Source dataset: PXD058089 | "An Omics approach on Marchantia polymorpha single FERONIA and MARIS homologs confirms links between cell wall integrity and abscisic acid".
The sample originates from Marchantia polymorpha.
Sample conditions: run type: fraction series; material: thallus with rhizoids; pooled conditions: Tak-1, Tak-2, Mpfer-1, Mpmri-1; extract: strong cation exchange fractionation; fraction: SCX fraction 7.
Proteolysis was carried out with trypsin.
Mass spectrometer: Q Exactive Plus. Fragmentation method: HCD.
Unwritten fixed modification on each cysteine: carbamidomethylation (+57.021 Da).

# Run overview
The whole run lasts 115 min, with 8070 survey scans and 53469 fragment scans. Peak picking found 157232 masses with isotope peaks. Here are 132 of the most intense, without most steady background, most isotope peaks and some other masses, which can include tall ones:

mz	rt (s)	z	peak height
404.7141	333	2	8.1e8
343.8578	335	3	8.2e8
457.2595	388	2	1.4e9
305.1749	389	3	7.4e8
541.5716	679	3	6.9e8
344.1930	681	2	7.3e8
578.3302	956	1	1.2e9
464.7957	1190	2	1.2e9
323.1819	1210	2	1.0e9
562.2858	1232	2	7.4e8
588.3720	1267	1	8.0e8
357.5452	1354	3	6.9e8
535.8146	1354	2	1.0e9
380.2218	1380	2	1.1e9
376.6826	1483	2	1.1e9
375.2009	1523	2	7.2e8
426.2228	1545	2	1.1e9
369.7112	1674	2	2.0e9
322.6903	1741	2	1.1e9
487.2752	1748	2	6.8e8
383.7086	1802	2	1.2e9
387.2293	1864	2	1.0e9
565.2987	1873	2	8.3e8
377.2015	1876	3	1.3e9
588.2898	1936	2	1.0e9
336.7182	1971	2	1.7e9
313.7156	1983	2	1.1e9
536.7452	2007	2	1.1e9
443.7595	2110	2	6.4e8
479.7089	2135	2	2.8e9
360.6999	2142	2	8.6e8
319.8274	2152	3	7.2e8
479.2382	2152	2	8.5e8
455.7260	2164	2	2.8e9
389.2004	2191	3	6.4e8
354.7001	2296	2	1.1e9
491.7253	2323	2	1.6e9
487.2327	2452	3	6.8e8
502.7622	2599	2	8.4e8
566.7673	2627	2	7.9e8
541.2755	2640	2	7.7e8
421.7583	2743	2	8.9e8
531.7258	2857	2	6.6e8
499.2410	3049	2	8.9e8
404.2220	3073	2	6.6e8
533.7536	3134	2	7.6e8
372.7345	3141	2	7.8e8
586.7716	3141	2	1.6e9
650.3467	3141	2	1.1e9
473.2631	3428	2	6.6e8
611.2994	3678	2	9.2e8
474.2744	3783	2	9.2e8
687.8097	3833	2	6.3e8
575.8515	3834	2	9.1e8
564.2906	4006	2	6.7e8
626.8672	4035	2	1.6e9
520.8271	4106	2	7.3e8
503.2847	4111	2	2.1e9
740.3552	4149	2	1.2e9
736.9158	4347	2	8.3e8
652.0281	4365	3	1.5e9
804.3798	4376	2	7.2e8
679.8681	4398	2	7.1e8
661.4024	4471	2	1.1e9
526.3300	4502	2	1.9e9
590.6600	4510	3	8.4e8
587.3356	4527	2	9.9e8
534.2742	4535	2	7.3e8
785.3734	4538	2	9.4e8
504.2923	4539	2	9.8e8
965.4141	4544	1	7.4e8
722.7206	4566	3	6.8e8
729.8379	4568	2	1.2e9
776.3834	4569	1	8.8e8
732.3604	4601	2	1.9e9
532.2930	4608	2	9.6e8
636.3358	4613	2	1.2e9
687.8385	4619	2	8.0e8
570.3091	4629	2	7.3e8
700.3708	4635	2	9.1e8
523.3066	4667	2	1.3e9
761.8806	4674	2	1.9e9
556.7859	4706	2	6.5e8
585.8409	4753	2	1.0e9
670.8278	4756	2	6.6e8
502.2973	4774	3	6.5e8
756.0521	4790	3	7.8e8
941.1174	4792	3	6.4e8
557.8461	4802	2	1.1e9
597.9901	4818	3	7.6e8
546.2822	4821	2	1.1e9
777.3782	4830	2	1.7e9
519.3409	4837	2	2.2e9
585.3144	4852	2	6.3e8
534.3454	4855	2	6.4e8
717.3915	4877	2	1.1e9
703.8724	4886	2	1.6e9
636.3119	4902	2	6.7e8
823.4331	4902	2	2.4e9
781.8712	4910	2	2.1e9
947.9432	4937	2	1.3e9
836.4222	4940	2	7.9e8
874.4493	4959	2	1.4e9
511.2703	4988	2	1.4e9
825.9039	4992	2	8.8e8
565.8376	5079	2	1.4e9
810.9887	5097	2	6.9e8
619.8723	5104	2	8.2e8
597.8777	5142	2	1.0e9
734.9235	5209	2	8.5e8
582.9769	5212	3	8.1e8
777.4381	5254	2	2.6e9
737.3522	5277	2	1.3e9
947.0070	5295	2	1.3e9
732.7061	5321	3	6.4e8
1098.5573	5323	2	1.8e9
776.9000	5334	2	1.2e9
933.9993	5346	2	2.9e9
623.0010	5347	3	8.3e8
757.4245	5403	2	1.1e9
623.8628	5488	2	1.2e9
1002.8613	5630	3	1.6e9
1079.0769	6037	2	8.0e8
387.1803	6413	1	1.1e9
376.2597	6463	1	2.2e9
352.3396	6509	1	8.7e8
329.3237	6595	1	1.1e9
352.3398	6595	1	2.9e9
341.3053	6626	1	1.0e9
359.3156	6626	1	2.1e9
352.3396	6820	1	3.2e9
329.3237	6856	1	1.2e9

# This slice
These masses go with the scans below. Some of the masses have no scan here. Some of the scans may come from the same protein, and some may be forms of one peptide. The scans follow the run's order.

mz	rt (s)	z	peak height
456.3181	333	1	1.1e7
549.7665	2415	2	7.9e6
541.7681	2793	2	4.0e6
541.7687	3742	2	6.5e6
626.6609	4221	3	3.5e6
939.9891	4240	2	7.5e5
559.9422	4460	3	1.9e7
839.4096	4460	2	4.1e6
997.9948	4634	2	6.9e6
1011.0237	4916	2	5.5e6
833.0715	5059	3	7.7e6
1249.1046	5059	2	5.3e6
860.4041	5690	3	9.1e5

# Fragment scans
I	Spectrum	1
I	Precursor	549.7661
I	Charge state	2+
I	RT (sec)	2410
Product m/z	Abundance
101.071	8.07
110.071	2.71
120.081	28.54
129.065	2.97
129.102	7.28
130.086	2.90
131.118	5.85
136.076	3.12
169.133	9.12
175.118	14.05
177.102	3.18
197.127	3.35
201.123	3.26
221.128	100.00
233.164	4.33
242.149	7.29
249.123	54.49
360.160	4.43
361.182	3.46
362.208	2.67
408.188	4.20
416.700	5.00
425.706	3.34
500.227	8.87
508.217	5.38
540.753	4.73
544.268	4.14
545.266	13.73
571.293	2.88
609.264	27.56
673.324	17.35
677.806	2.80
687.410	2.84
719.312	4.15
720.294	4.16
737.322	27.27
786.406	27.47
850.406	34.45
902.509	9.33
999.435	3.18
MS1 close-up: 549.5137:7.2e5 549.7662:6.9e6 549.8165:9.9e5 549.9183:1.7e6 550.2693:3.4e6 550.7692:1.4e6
Peaks accounted for:
* 101.071 = imm(Q)
* 120.081 = imm(F)
* 175.118 = y1
* 221.128 = a2
* 242.149 = int(LQ)
* 249.123 = b2
* 360.160 = y6-H2O++
* 361.182 = y3
* 362.208 = b3
* 416.700 = y7-H2O++
* 425.706 = y7++
* 508.217 = y4
* 540.753 = p-H2O++
* 545.266 = y5-CH4SO
* 609.264 = y5
* 673.324 = y6-CH4SO
* 719.312 = y6-H2O
* 720.294 = y6-NH3
* 737.322 = y6
* 786.406 = y7-CH4SO
* 850.406 = y7
First choice: TFLQTM(ox)ADR 99%
Protein: GIY-YIG domain-containing protein (AXG93_4295s1590, A0A176WC33)

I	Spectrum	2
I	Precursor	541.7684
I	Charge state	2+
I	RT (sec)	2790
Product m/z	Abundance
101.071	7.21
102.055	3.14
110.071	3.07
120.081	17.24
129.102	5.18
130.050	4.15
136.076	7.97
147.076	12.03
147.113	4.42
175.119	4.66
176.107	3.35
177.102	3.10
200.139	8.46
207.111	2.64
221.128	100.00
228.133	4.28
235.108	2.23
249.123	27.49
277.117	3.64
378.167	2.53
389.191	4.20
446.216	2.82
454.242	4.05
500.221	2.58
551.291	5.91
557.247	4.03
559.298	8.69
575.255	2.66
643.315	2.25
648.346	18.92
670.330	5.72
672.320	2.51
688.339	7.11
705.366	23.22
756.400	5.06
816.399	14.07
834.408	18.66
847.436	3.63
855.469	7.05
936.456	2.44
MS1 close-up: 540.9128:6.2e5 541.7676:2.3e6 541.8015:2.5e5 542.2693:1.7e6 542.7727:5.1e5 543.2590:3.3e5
Compared with scan 1, this peptide measures about 16.00 Da lighter. Shared peaks include scan 1's b2 and y1. Moved by the same mass: that scan's y7 to 834.408.
Peaks accounted for:
* 101.071 = imm(Q)
* 120.081 = imm(F)
* 175.119 = y1
* 221.128 = a2
* 249.123 = b2
* 575.255 = y5-H2O
* 816.399 = y7-H2O
* 834.408 = y7
First choice: TFLQTMADR 70%
Protein: GIY-YIG domain-containing protein (AXG93_4295s1590, A0A176WC33), if the peptide is right

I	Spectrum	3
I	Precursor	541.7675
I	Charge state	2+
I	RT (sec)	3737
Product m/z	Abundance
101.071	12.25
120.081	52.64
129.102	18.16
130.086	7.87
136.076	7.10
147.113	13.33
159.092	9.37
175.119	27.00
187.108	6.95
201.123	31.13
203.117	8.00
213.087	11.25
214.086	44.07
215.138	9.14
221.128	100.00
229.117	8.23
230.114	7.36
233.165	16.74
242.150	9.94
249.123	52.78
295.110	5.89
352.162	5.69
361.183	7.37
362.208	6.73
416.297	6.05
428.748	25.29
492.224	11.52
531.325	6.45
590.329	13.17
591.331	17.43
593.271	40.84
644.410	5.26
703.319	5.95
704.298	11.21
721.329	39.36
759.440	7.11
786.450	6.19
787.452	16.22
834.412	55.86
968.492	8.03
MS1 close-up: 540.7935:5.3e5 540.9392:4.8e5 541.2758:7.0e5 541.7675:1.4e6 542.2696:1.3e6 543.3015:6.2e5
Against scan 1, the neutral mass is about 16.00 Da lighter. Recurring here: that scan's b2, b3, y1 and y3. Shifted by that mass: that scan's y4 to 492.224, y5 to 593.271, y6 to 721.329, y7 to 834.412.
Peaks accounted for:
* 101.071 = imm(Q)
* 120.081 = imm(F)
* 175.119 = y1
* 221.128 = a2
* 230.114 = int(QT)
* 242.150 = int(LQ)
* 249.123 = b2
* 352.162 = y6-H2O++
* 361.183 = y3
* 362.208 = b3
* 492.224 = y4
* 593.271 = y5
* 703.319 = y6-H2O
* 704.298 = y6-NH3
* 721.329 = y6
* 834.412 = y7
First choice: TFLQTMADR 99%
Protein: GIY-YIG domain-containing protein (AXG93_4295s1590, A0A176WC33)

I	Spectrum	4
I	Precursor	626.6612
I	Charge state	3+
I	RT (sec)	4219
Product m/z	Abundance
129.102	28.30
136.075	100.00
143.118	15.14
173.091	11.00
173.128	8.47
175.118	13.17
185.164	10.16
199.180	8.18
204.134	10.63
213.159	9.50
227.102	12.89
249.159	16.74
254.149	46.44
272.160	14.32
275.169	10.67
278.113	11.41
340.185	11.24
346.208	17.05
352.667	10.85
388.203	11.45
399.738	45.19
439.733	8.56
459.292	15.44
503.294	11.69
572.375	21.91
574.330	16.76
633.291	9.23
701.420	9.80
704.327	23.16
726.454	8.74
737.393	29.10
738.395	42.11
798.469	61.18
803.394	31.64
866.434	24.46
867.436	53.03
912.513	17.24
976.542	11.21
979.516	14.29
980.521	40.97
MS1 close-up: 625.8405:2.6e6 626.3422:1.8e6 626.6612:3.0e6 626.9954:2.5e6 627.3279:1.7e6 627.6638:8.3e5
Peaks accounted for:
* 129.102 = y1-H2O
* 136.075 = imm(Y)
* 143.118 = a2
* 204.134 = y2
* 227.102 = int(PE)
* 275.169 = y3
* 278.113 = int(YN)
* 340.185 = int(PEL)
* 346.208 = y4
* 352.667 = b6++
* 399.738 = y8++
* 459.292 = y5
* 572.375 = y6
* 701.420 = y7
* 704.327 = b6
* 798.469 = y8
* 803.394 = b7
* 866.434 = b16++
* 912.513 = y9
First choice: GLKEEM(ox)VYNPELLAAGK 99%
Protein: GIY-YIG domain-containing protein (AXG93_4295s1590, A0A176WC33)
Apparently also in the isolation window: ATVLEYATQVR, charge 2, m/z 625.84; its peaks: b2 173.091, y1 175.118, b3 272.160, y4 503.294, y5 574.330, y6 737.393, y8 979.516

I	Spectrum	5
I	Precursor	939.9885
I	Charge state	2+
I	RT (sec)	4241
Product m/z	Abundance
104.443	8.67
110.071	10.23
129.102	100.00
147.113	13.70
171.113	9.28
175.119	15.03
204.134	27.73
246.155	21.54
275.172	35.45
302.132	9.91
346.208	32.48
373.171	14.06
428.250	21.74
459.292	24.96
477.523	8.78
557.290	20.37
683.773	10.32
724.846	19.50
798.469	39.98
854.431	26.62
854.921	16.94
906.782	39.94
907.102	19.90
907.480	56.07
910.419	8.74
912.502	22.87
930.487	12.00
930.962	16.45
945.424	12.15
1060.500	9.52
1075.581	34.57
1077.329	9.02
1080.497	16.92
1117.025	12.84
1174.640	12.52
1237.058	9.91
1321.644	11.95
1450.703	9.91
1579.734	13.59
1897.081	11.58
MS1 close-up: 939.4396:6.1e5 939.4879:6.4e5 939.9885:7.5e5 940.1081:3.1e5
Peaks accounted for:
* 129.102 = y1-H2O
* 147.113 = y1
* 171.113 = b2
* 204.134 = y2
* 275.172 = y3
* 346.208 = y4
* 428.250 = b4
* 459.292 = y5
* 557.290 = b5
* 798.469 = y8
* 854.431 = y15++
* 912.502 = y9
* 930.487 = p-H2O++
* 930.962 = p-NH3++
* 1075.581 = y10
* 1080.497 = b9
* 1174.640 = y11
* 1450.703 = y13
First choice: GLKEEM(ox)VYNPELLAAGK picked at isotope +1 99%
Protein: GIY-YIG domain-containing protein (AXG93_4295s1590, A0A176WC33)

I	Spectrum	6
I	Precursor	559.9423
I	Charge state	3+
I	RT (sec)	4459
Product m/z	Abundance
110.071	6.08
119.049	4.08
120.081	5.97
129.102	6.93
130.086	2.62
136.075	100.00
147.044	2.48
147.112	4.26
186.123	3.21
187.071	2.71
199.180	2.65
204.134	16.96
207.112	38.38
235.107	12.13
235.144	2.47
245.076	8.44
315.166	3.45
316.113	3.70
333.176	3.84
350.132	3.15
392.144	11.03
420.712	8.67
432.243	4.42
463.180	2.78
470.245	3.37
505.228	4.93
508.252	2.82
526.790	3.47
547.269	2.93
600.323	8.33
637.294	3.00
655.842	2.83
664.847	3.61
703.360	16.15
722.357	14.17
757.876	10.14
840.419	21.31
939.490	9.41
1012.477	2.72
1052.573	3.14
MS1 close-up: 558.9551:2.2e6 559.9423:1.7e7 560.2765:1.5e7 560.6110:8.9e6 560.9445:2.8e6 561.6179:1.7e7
Peaks accounted for:
* 110.071 = imm(H)
* 120.081 = imm(F)
* 129.102 = y1-H2O
* 130.086 = y1-NH3
* 136.075 = imm(Y)
* 147.112 = y1
* 186.123 = y2-H2O
* 187.071 = int(AD)
* 204.134 = y2
* 207.112 = a2
* 235.107 = b2
* 245.076 = int(DE)
* 315.166 = y3-H2O
* 316.113 = int(ADE)
* 333.176 = y3
* 350.132 = b3
* 392.144 = int(DEF)
* 420.712 = y8++
* 432.243 = y4
* 463.180 = int(ADEF)
* 470.245 = y9++
* 505.228 = int(DEFL)
* 526.790 = y10++
* 547.269 = y5
* 600.323 = y11++
* 655.842 = y12-H2O++
* 664.847 = y12++
* 703.360 = y7
* 722.357 = y13++
* 757.876 = y14++
* 840.419 = y8
* 939.490 = y9
* 1052.573 = y10
First choice: YADEFLVHGVDVEGK 99%
Protein: 1-(5-phosphoribosyl)-5-[(5-phosphoribosylamino)methylideneamino] imidazole-4-carboxamide isomerase HISN3, chloroplastic (AXG93_4485s1210, A0A176WGB4)

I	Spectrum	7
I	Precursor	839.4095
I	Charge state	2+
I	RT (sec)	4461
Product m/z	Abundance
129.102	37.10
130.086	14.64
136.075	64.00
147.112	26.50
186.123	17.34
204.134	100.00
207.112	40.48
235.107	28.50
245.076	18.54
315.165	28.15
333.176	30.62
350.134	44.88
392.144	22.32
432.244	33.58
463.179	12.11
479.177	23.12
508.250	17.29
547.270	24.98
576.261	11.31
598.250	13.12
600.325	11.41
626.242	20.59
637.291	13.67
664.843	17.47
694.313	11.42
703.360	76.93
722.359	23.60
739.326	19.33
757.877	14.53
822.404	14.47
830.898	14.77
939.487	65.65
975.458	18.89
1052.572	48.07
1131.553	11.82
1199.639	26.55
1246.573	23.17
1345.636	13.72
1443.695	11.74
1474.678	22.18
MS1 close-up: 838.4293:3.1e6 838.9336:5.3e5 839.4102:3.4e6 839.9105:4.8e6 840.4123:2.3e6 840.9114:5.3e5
The same neutral mass as scan 6, at another charge and at about the same time. Recurring here: scan 6's y5, y7, y9, y10, y11++, y12++, y13++ and y14++.
Peaks accounted for:
* 129.102 = y1-H2O
* 130.086 = y1-NH3
* 136.075 = imm(Y)
* 147.112 = y1
* 186.123 = y2-H2O
* 204.134 = y2
* 207.112 = a2
* 235.107 = b2
* 245.076 = int(DE)
* 315.165 = y3-H2O
* 333.176 = y3
* 350.134 = b3
* 392.144 = int(DEF)
* 432.244 = y4
* 463.179 = int(ADEF)
* 479.177 = b4
* 547.270 = y5
* 598.250 = a5
* 600.325 = y11++
* 626.242 = b5
* 664.843 = y12++
* 703.360 = y7
* 722.359 = y13++
* 739.326 = b6
* 757.877 = y14++
* 822.404 = y8-H2O
* 830.898 = p-NH3++
* 939.487 = y9
* 975.458 = b8
* 1052.572 = y10
* 1131.553 = b10
* 1199.639 = y11
* 1246.573 = b11
* 1345.636 = b12
* 1443.695 = y13
* 1474.678 = b13
First choice: YADEFLVHGVDVEGK 99%
Protein: 1-(5-phosphoribosyl)-5-[(5-phosphoribosylamino)methylideneamino] imidazole-4-carboxamide isomerase HISN3, chloroplastic (AXG93_4485s1210, A0A176WGB4)

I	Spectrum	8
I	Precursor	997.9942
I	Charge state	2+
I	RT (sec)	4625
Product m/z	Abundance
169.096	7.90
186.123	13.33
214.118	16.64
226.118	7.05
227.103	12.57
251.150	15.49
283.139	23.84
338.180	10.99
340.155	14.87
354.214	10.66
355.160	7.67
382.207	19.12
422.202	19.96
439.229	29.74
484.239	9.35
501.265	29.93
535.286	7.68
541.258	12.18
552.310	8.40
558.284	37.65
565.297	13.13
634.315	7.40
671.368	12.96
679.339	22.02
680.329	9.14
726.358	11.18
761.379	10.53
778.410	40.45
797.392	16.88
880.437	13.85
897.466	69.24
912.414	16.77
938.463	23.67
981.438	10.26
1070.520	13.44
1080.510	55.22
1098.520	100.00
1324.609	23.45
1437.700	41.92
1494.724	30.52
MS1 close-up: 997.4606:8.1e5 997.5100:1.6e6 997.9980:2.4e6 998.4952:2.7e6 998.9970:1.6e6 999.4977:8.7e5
Peaks accounted for:
* 169.096 = int(PA)
* 186.123 = int(NV-CO)
* 214.118 = int(NV)
* 226.118 = int(GPA)
* 227.103 = int(PE)
* 251.150 = b2
* 283.139 = int(PAN)
* 338.180 = b3
* 355.160 = int(PAAD)
* 382.207 = int(PANV)
* 484.239 = y5-NH3
* 501.265 = y5
* 541.258 = y6-NH3
* 558.284 = y6
* 565.297 = int(PELGPA)
* 671.368 = y7
* 726.358 = b7
* 797.392 = b8
* 880.437 = y9-NH3
* 897.466 = y9
* 912.414 = b9
* 938.463 = b19++
* 981.438 = b10-H2O
* 1070.520 = a11
* 1080.510 = b11-H2O
* 1098.520 = b11
* 1324.609 = b13
* 1437.700 = b14
* 1494.724 = b15
First choice: IHSYGPAADSVPELGPANVT 98%
Protein: GIY-YIG domain-containing protein (AXG93_4295s1590, A0A176WC33)

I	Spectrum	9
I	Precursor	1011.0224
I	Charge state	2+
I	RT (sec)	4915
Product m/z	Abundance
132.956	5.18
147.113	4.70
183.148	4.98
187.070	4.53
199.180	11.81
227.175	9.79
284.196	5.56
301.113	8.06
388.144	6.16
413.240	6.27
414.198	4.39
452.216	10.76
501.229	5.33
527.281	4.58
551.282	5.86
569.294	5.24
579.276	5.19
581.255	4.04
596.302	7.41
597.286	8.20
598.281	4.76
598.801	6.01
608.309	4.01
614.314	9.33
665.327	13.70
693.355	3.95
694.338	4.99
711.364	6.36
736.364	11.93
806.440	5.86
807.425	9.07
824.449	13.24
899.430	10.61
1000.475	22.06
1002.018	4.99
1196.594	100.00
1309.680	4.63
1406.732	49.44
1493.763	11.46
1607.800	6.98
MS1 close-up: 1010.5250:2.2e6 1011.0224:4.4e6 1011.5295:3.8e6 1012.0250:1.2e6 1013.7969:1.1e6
Peaks accounted for:
* 147.113 = y1
* 187.070 = int(GE)
* 199.180 = a2
* 227.175 = b2
* 284.196 = b3
* 301.113 = int(GEN)
* 388.144 = int(GENS)
* 413.240 = b4
* 414.198 = int(LGEN)
* 452.216 = y4
* 527.281 = b5
* 551.282 = y5
* 596.302 = b6-H2O
* 597.286 = b6-NH3
* 598.801 = y12++
* 608.309 = y6
* 614.314 = b6
* 665.327 = y7
* 693.355 = b7-H2O
* 694.338 = b7-NH3
* 711.364 = b7
* 736.364 = y8
* 806.440 = b8-H2O
* 807.425 = b8-NH3
* 824.449 = b8
* 899.430 = y9
* 1000.475 = y10
* 1002.018 = p-NH3++
* 1196.594 = y12
* 1309.680 = y13
* 1406.732 = y14
* 1493.763 = y15
* 1607.800 = y16
First choice: LLGENSPIPVTYAGGVSSMK picked at isotope +1 99%
Protein: 1-(5-phosphoribosyl)-5-[(5-phosphoribosylamino)methylideneamino] imidazole-4-carboxamide isomerase HISN3, chloroplastic (AXG93_4485s1210, A0A176WGB4)

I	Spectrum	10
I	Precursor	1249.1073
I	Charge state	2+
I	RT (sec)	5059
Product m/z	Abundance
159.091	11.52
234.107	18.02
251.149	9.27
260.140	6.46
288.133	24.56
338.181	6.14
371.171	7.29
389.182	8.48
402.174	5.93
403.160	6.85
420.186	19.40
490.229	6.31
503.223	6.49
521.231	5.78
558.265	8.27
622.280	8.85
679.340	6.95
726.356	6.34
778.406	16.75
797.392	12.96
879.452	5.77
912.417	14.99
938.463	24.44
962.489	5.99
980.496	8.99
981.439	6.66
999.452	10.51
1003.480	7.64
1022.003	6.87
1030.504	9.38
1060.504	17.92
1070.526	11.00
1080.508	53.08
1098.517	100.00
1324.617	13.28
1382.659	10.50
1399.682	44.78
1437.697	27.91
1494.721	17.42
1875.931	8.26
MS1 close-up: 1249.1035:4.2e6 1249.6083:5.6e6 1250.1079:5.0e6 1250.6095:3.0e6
Relative to scan 8, this peptide measures about 502.23 Da heavier. Shared peaks include scan 8's b7, b8, b9, b11, b13, b14, b15 and b19++. Moved by the same mass: that scan's y5 to 1003.480 (y9 here), y6 to 1060.504 (y10 here), y9 to 1399.682 (y13 here).
Peaks accounted for:
* 159.091 = imm(W)
* 234.107 = y2
* 251.149 = b2
* 260.140 = int(TW-CO)
* 288.133 = int(TW)
* 338.181 = b3
* 371.171 = int(TTW-H2O)
* 389.182 = int(TTW)
* 402.174 = y3-H2O
* 403.160 = y3-NH3
* 420.186 = y3
* 490.229 = int(TTWT)
* 503.223 = y4-H2O
* 521.231 = y4
* 558.265 = b5
* 622.280 = y5
* 726.356 = b7
* 797.392 = b8
* 912.417 = b9
* 938.463 = b19++
* 981.439 = b10-H2O
* 999.452 = b10
* 1003.480 = y9
* 1030.504 = b21-H2O++
* 1060.504 = y10
* 1070.526 = a11
* 1080.508 = b11-H2O
* 1098.517 = b11
* 1324.617 = b13
* 1382.659 = y13-NH3
* 1399.682 = y13
* 1437.697 = b14
* 1494.721 = b15
* 1875.931 = b19
First choice: IHSYGPAADSVPELGPANVTTWTN 99%
Protein: GIY-YIG domain-containing protein (AXG93_4295s1590, A0A176WC33)

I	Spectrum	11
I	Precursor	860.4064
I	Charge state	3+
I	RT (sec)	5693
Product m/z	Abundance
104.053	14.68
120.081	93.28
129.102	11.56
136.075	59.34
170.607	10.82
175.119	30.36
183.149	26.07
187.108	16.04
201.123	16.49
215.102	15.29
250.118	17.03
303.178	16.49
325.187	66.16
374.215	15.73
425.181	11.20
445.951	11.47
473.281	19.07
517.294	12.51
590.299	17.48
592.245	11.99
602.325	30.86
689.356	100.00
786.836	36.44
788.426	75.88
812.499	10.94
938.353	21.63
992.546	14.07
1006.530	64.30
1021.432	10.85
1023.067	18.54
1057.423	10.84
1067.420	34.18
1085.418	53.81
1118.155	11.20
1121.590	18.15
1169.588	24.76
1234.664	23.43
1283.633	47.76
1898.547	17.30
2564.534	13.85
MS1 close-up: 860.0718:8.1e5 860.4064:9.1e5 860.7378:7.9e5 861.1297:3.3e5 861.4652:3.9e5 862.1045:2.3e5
Peaks accounted for:
* 104.053 = imm(M)
* 120.081 = imm(F)
* 136.075 = imm(Y)
* 175.119 = y1
* 187.108 = int(VS)
* 303.178 = y2
* 325.187 = int(PIN)
* 374.215 = y3
* 425.181 = int(NYF)
* 473.281 = y4
* 602.325 = y5
* 689.356 = y6
* 788.426 = y7
* 938.353 = b9
* 1006.530 = y9
* 1021.432 = b10-CH4SO
* 1067.420 = b10-H2O
* 1085.418 = b10
* 1169.588 = y10
* 1283.633 = y11
First choice: TEGLM(ox)SGDMFPINYFAVSEVAQR picked at isotope +1 65%; alternatively TEGLMSGDM(ox)FPINYFAVSEVAQR picked at isotope +1 30%
Protein: GIY-YIG domain-containing protein (AXG93_4295s1590, A0A176WC33)

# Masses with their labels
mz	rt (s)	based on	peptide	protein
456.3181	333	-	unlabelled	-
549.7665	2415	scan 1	TFLQTM(ox)ADR	GIY-YIG domain-containing protein (A0A176WC33)
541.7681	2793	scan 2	TFLQTMADR (uncertain)	GIY-YIG domain-containing protein (A0A176WC33), if the peptide is right
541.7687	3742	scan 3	TFLQTMADR	GIY-YIG domain-containing protein (A0A176WC33)
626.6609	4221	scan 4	GLKEEM(ox)VYNPELLAAGK	GIY-YIG domain-containing protein (A0A176WC33)
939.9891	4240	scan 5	GLKEEM(ox)VYNPELLAAGK picked at isotope +1	GIY-YIG domain-containing protein (A0A176WC33)
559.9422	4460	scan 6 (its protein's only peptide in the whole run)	YADEFLVHGVDVEGK	1-(5-phosphoribosyl)-5-[(5-phosphoribosylamino)methylideneamino] imidazole-4-carboxamide isomerase HISN3, chloroplastic (A0A176WGB4) (rests on one peptide)
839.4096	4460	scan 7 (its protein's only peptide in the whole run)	YADEFLVHGVDVEGK	1-(5-phosphoribosyl)-5-[(5-phosphoribosylamino)methylideneamino] imidazole-4-carboxamide isomerase HISN3, chloroplastic (A0A176WGB4) (rests on one peptide)
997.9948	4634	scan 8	IHSYGPAADSVPELGPANVT	GIY-YIG domain-containing protein (A0A176WC33)
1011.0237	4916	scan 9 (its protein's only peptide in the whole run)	LLGENSPIPVTYAGGVSSMK picked at isotope +1	1-(5-phosphoribosyl)-5-[(5-phosphoribosylamino)methylideneamino] imidazole-4-carboxamide isomerase HISN3, chloroplastic (A0A176WGB4) (rests on one peptide)
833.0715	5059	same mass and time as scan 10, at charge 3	IHSYGPAADSVPELGPANVTTWTN	GIY-YIG domain-containing protein (A0A176WC33)
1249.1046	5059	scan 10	IHSYGPAADSVPELGPANVTTWTN	GIY-YIG domain-containing protein (A0A176WC33)
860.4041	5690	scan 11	TEGLM(ox)SGDMFPINYFAVSEVAQR picked at isotope +1 (site uncertain)	GIY-YIG domain-containing protein (A0A176WC33)

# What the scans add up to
- Scans 1, 3, 4, 5, 8, 10 and 11: 5 peptides of GIY-YIG domain-containing protein (AXG93_4295s1590, A0A176WC33). These scans cover residues 218-243, 351-373 and 395-418 of its 418 residues. Scan 2 may belong here too.
- Scans 6, 7 and 9: 2 peptides of 1-(5-phosphoribosyl)-5-[(5-phosphoribosylamino)methylideneamino] imidazole-4-carboxamide isomerase HISN3, chloroplastic (AXG93_4485s1210, A0A176WGB4). These scans cover residues 267-281 and 292-311 of its 356 residues.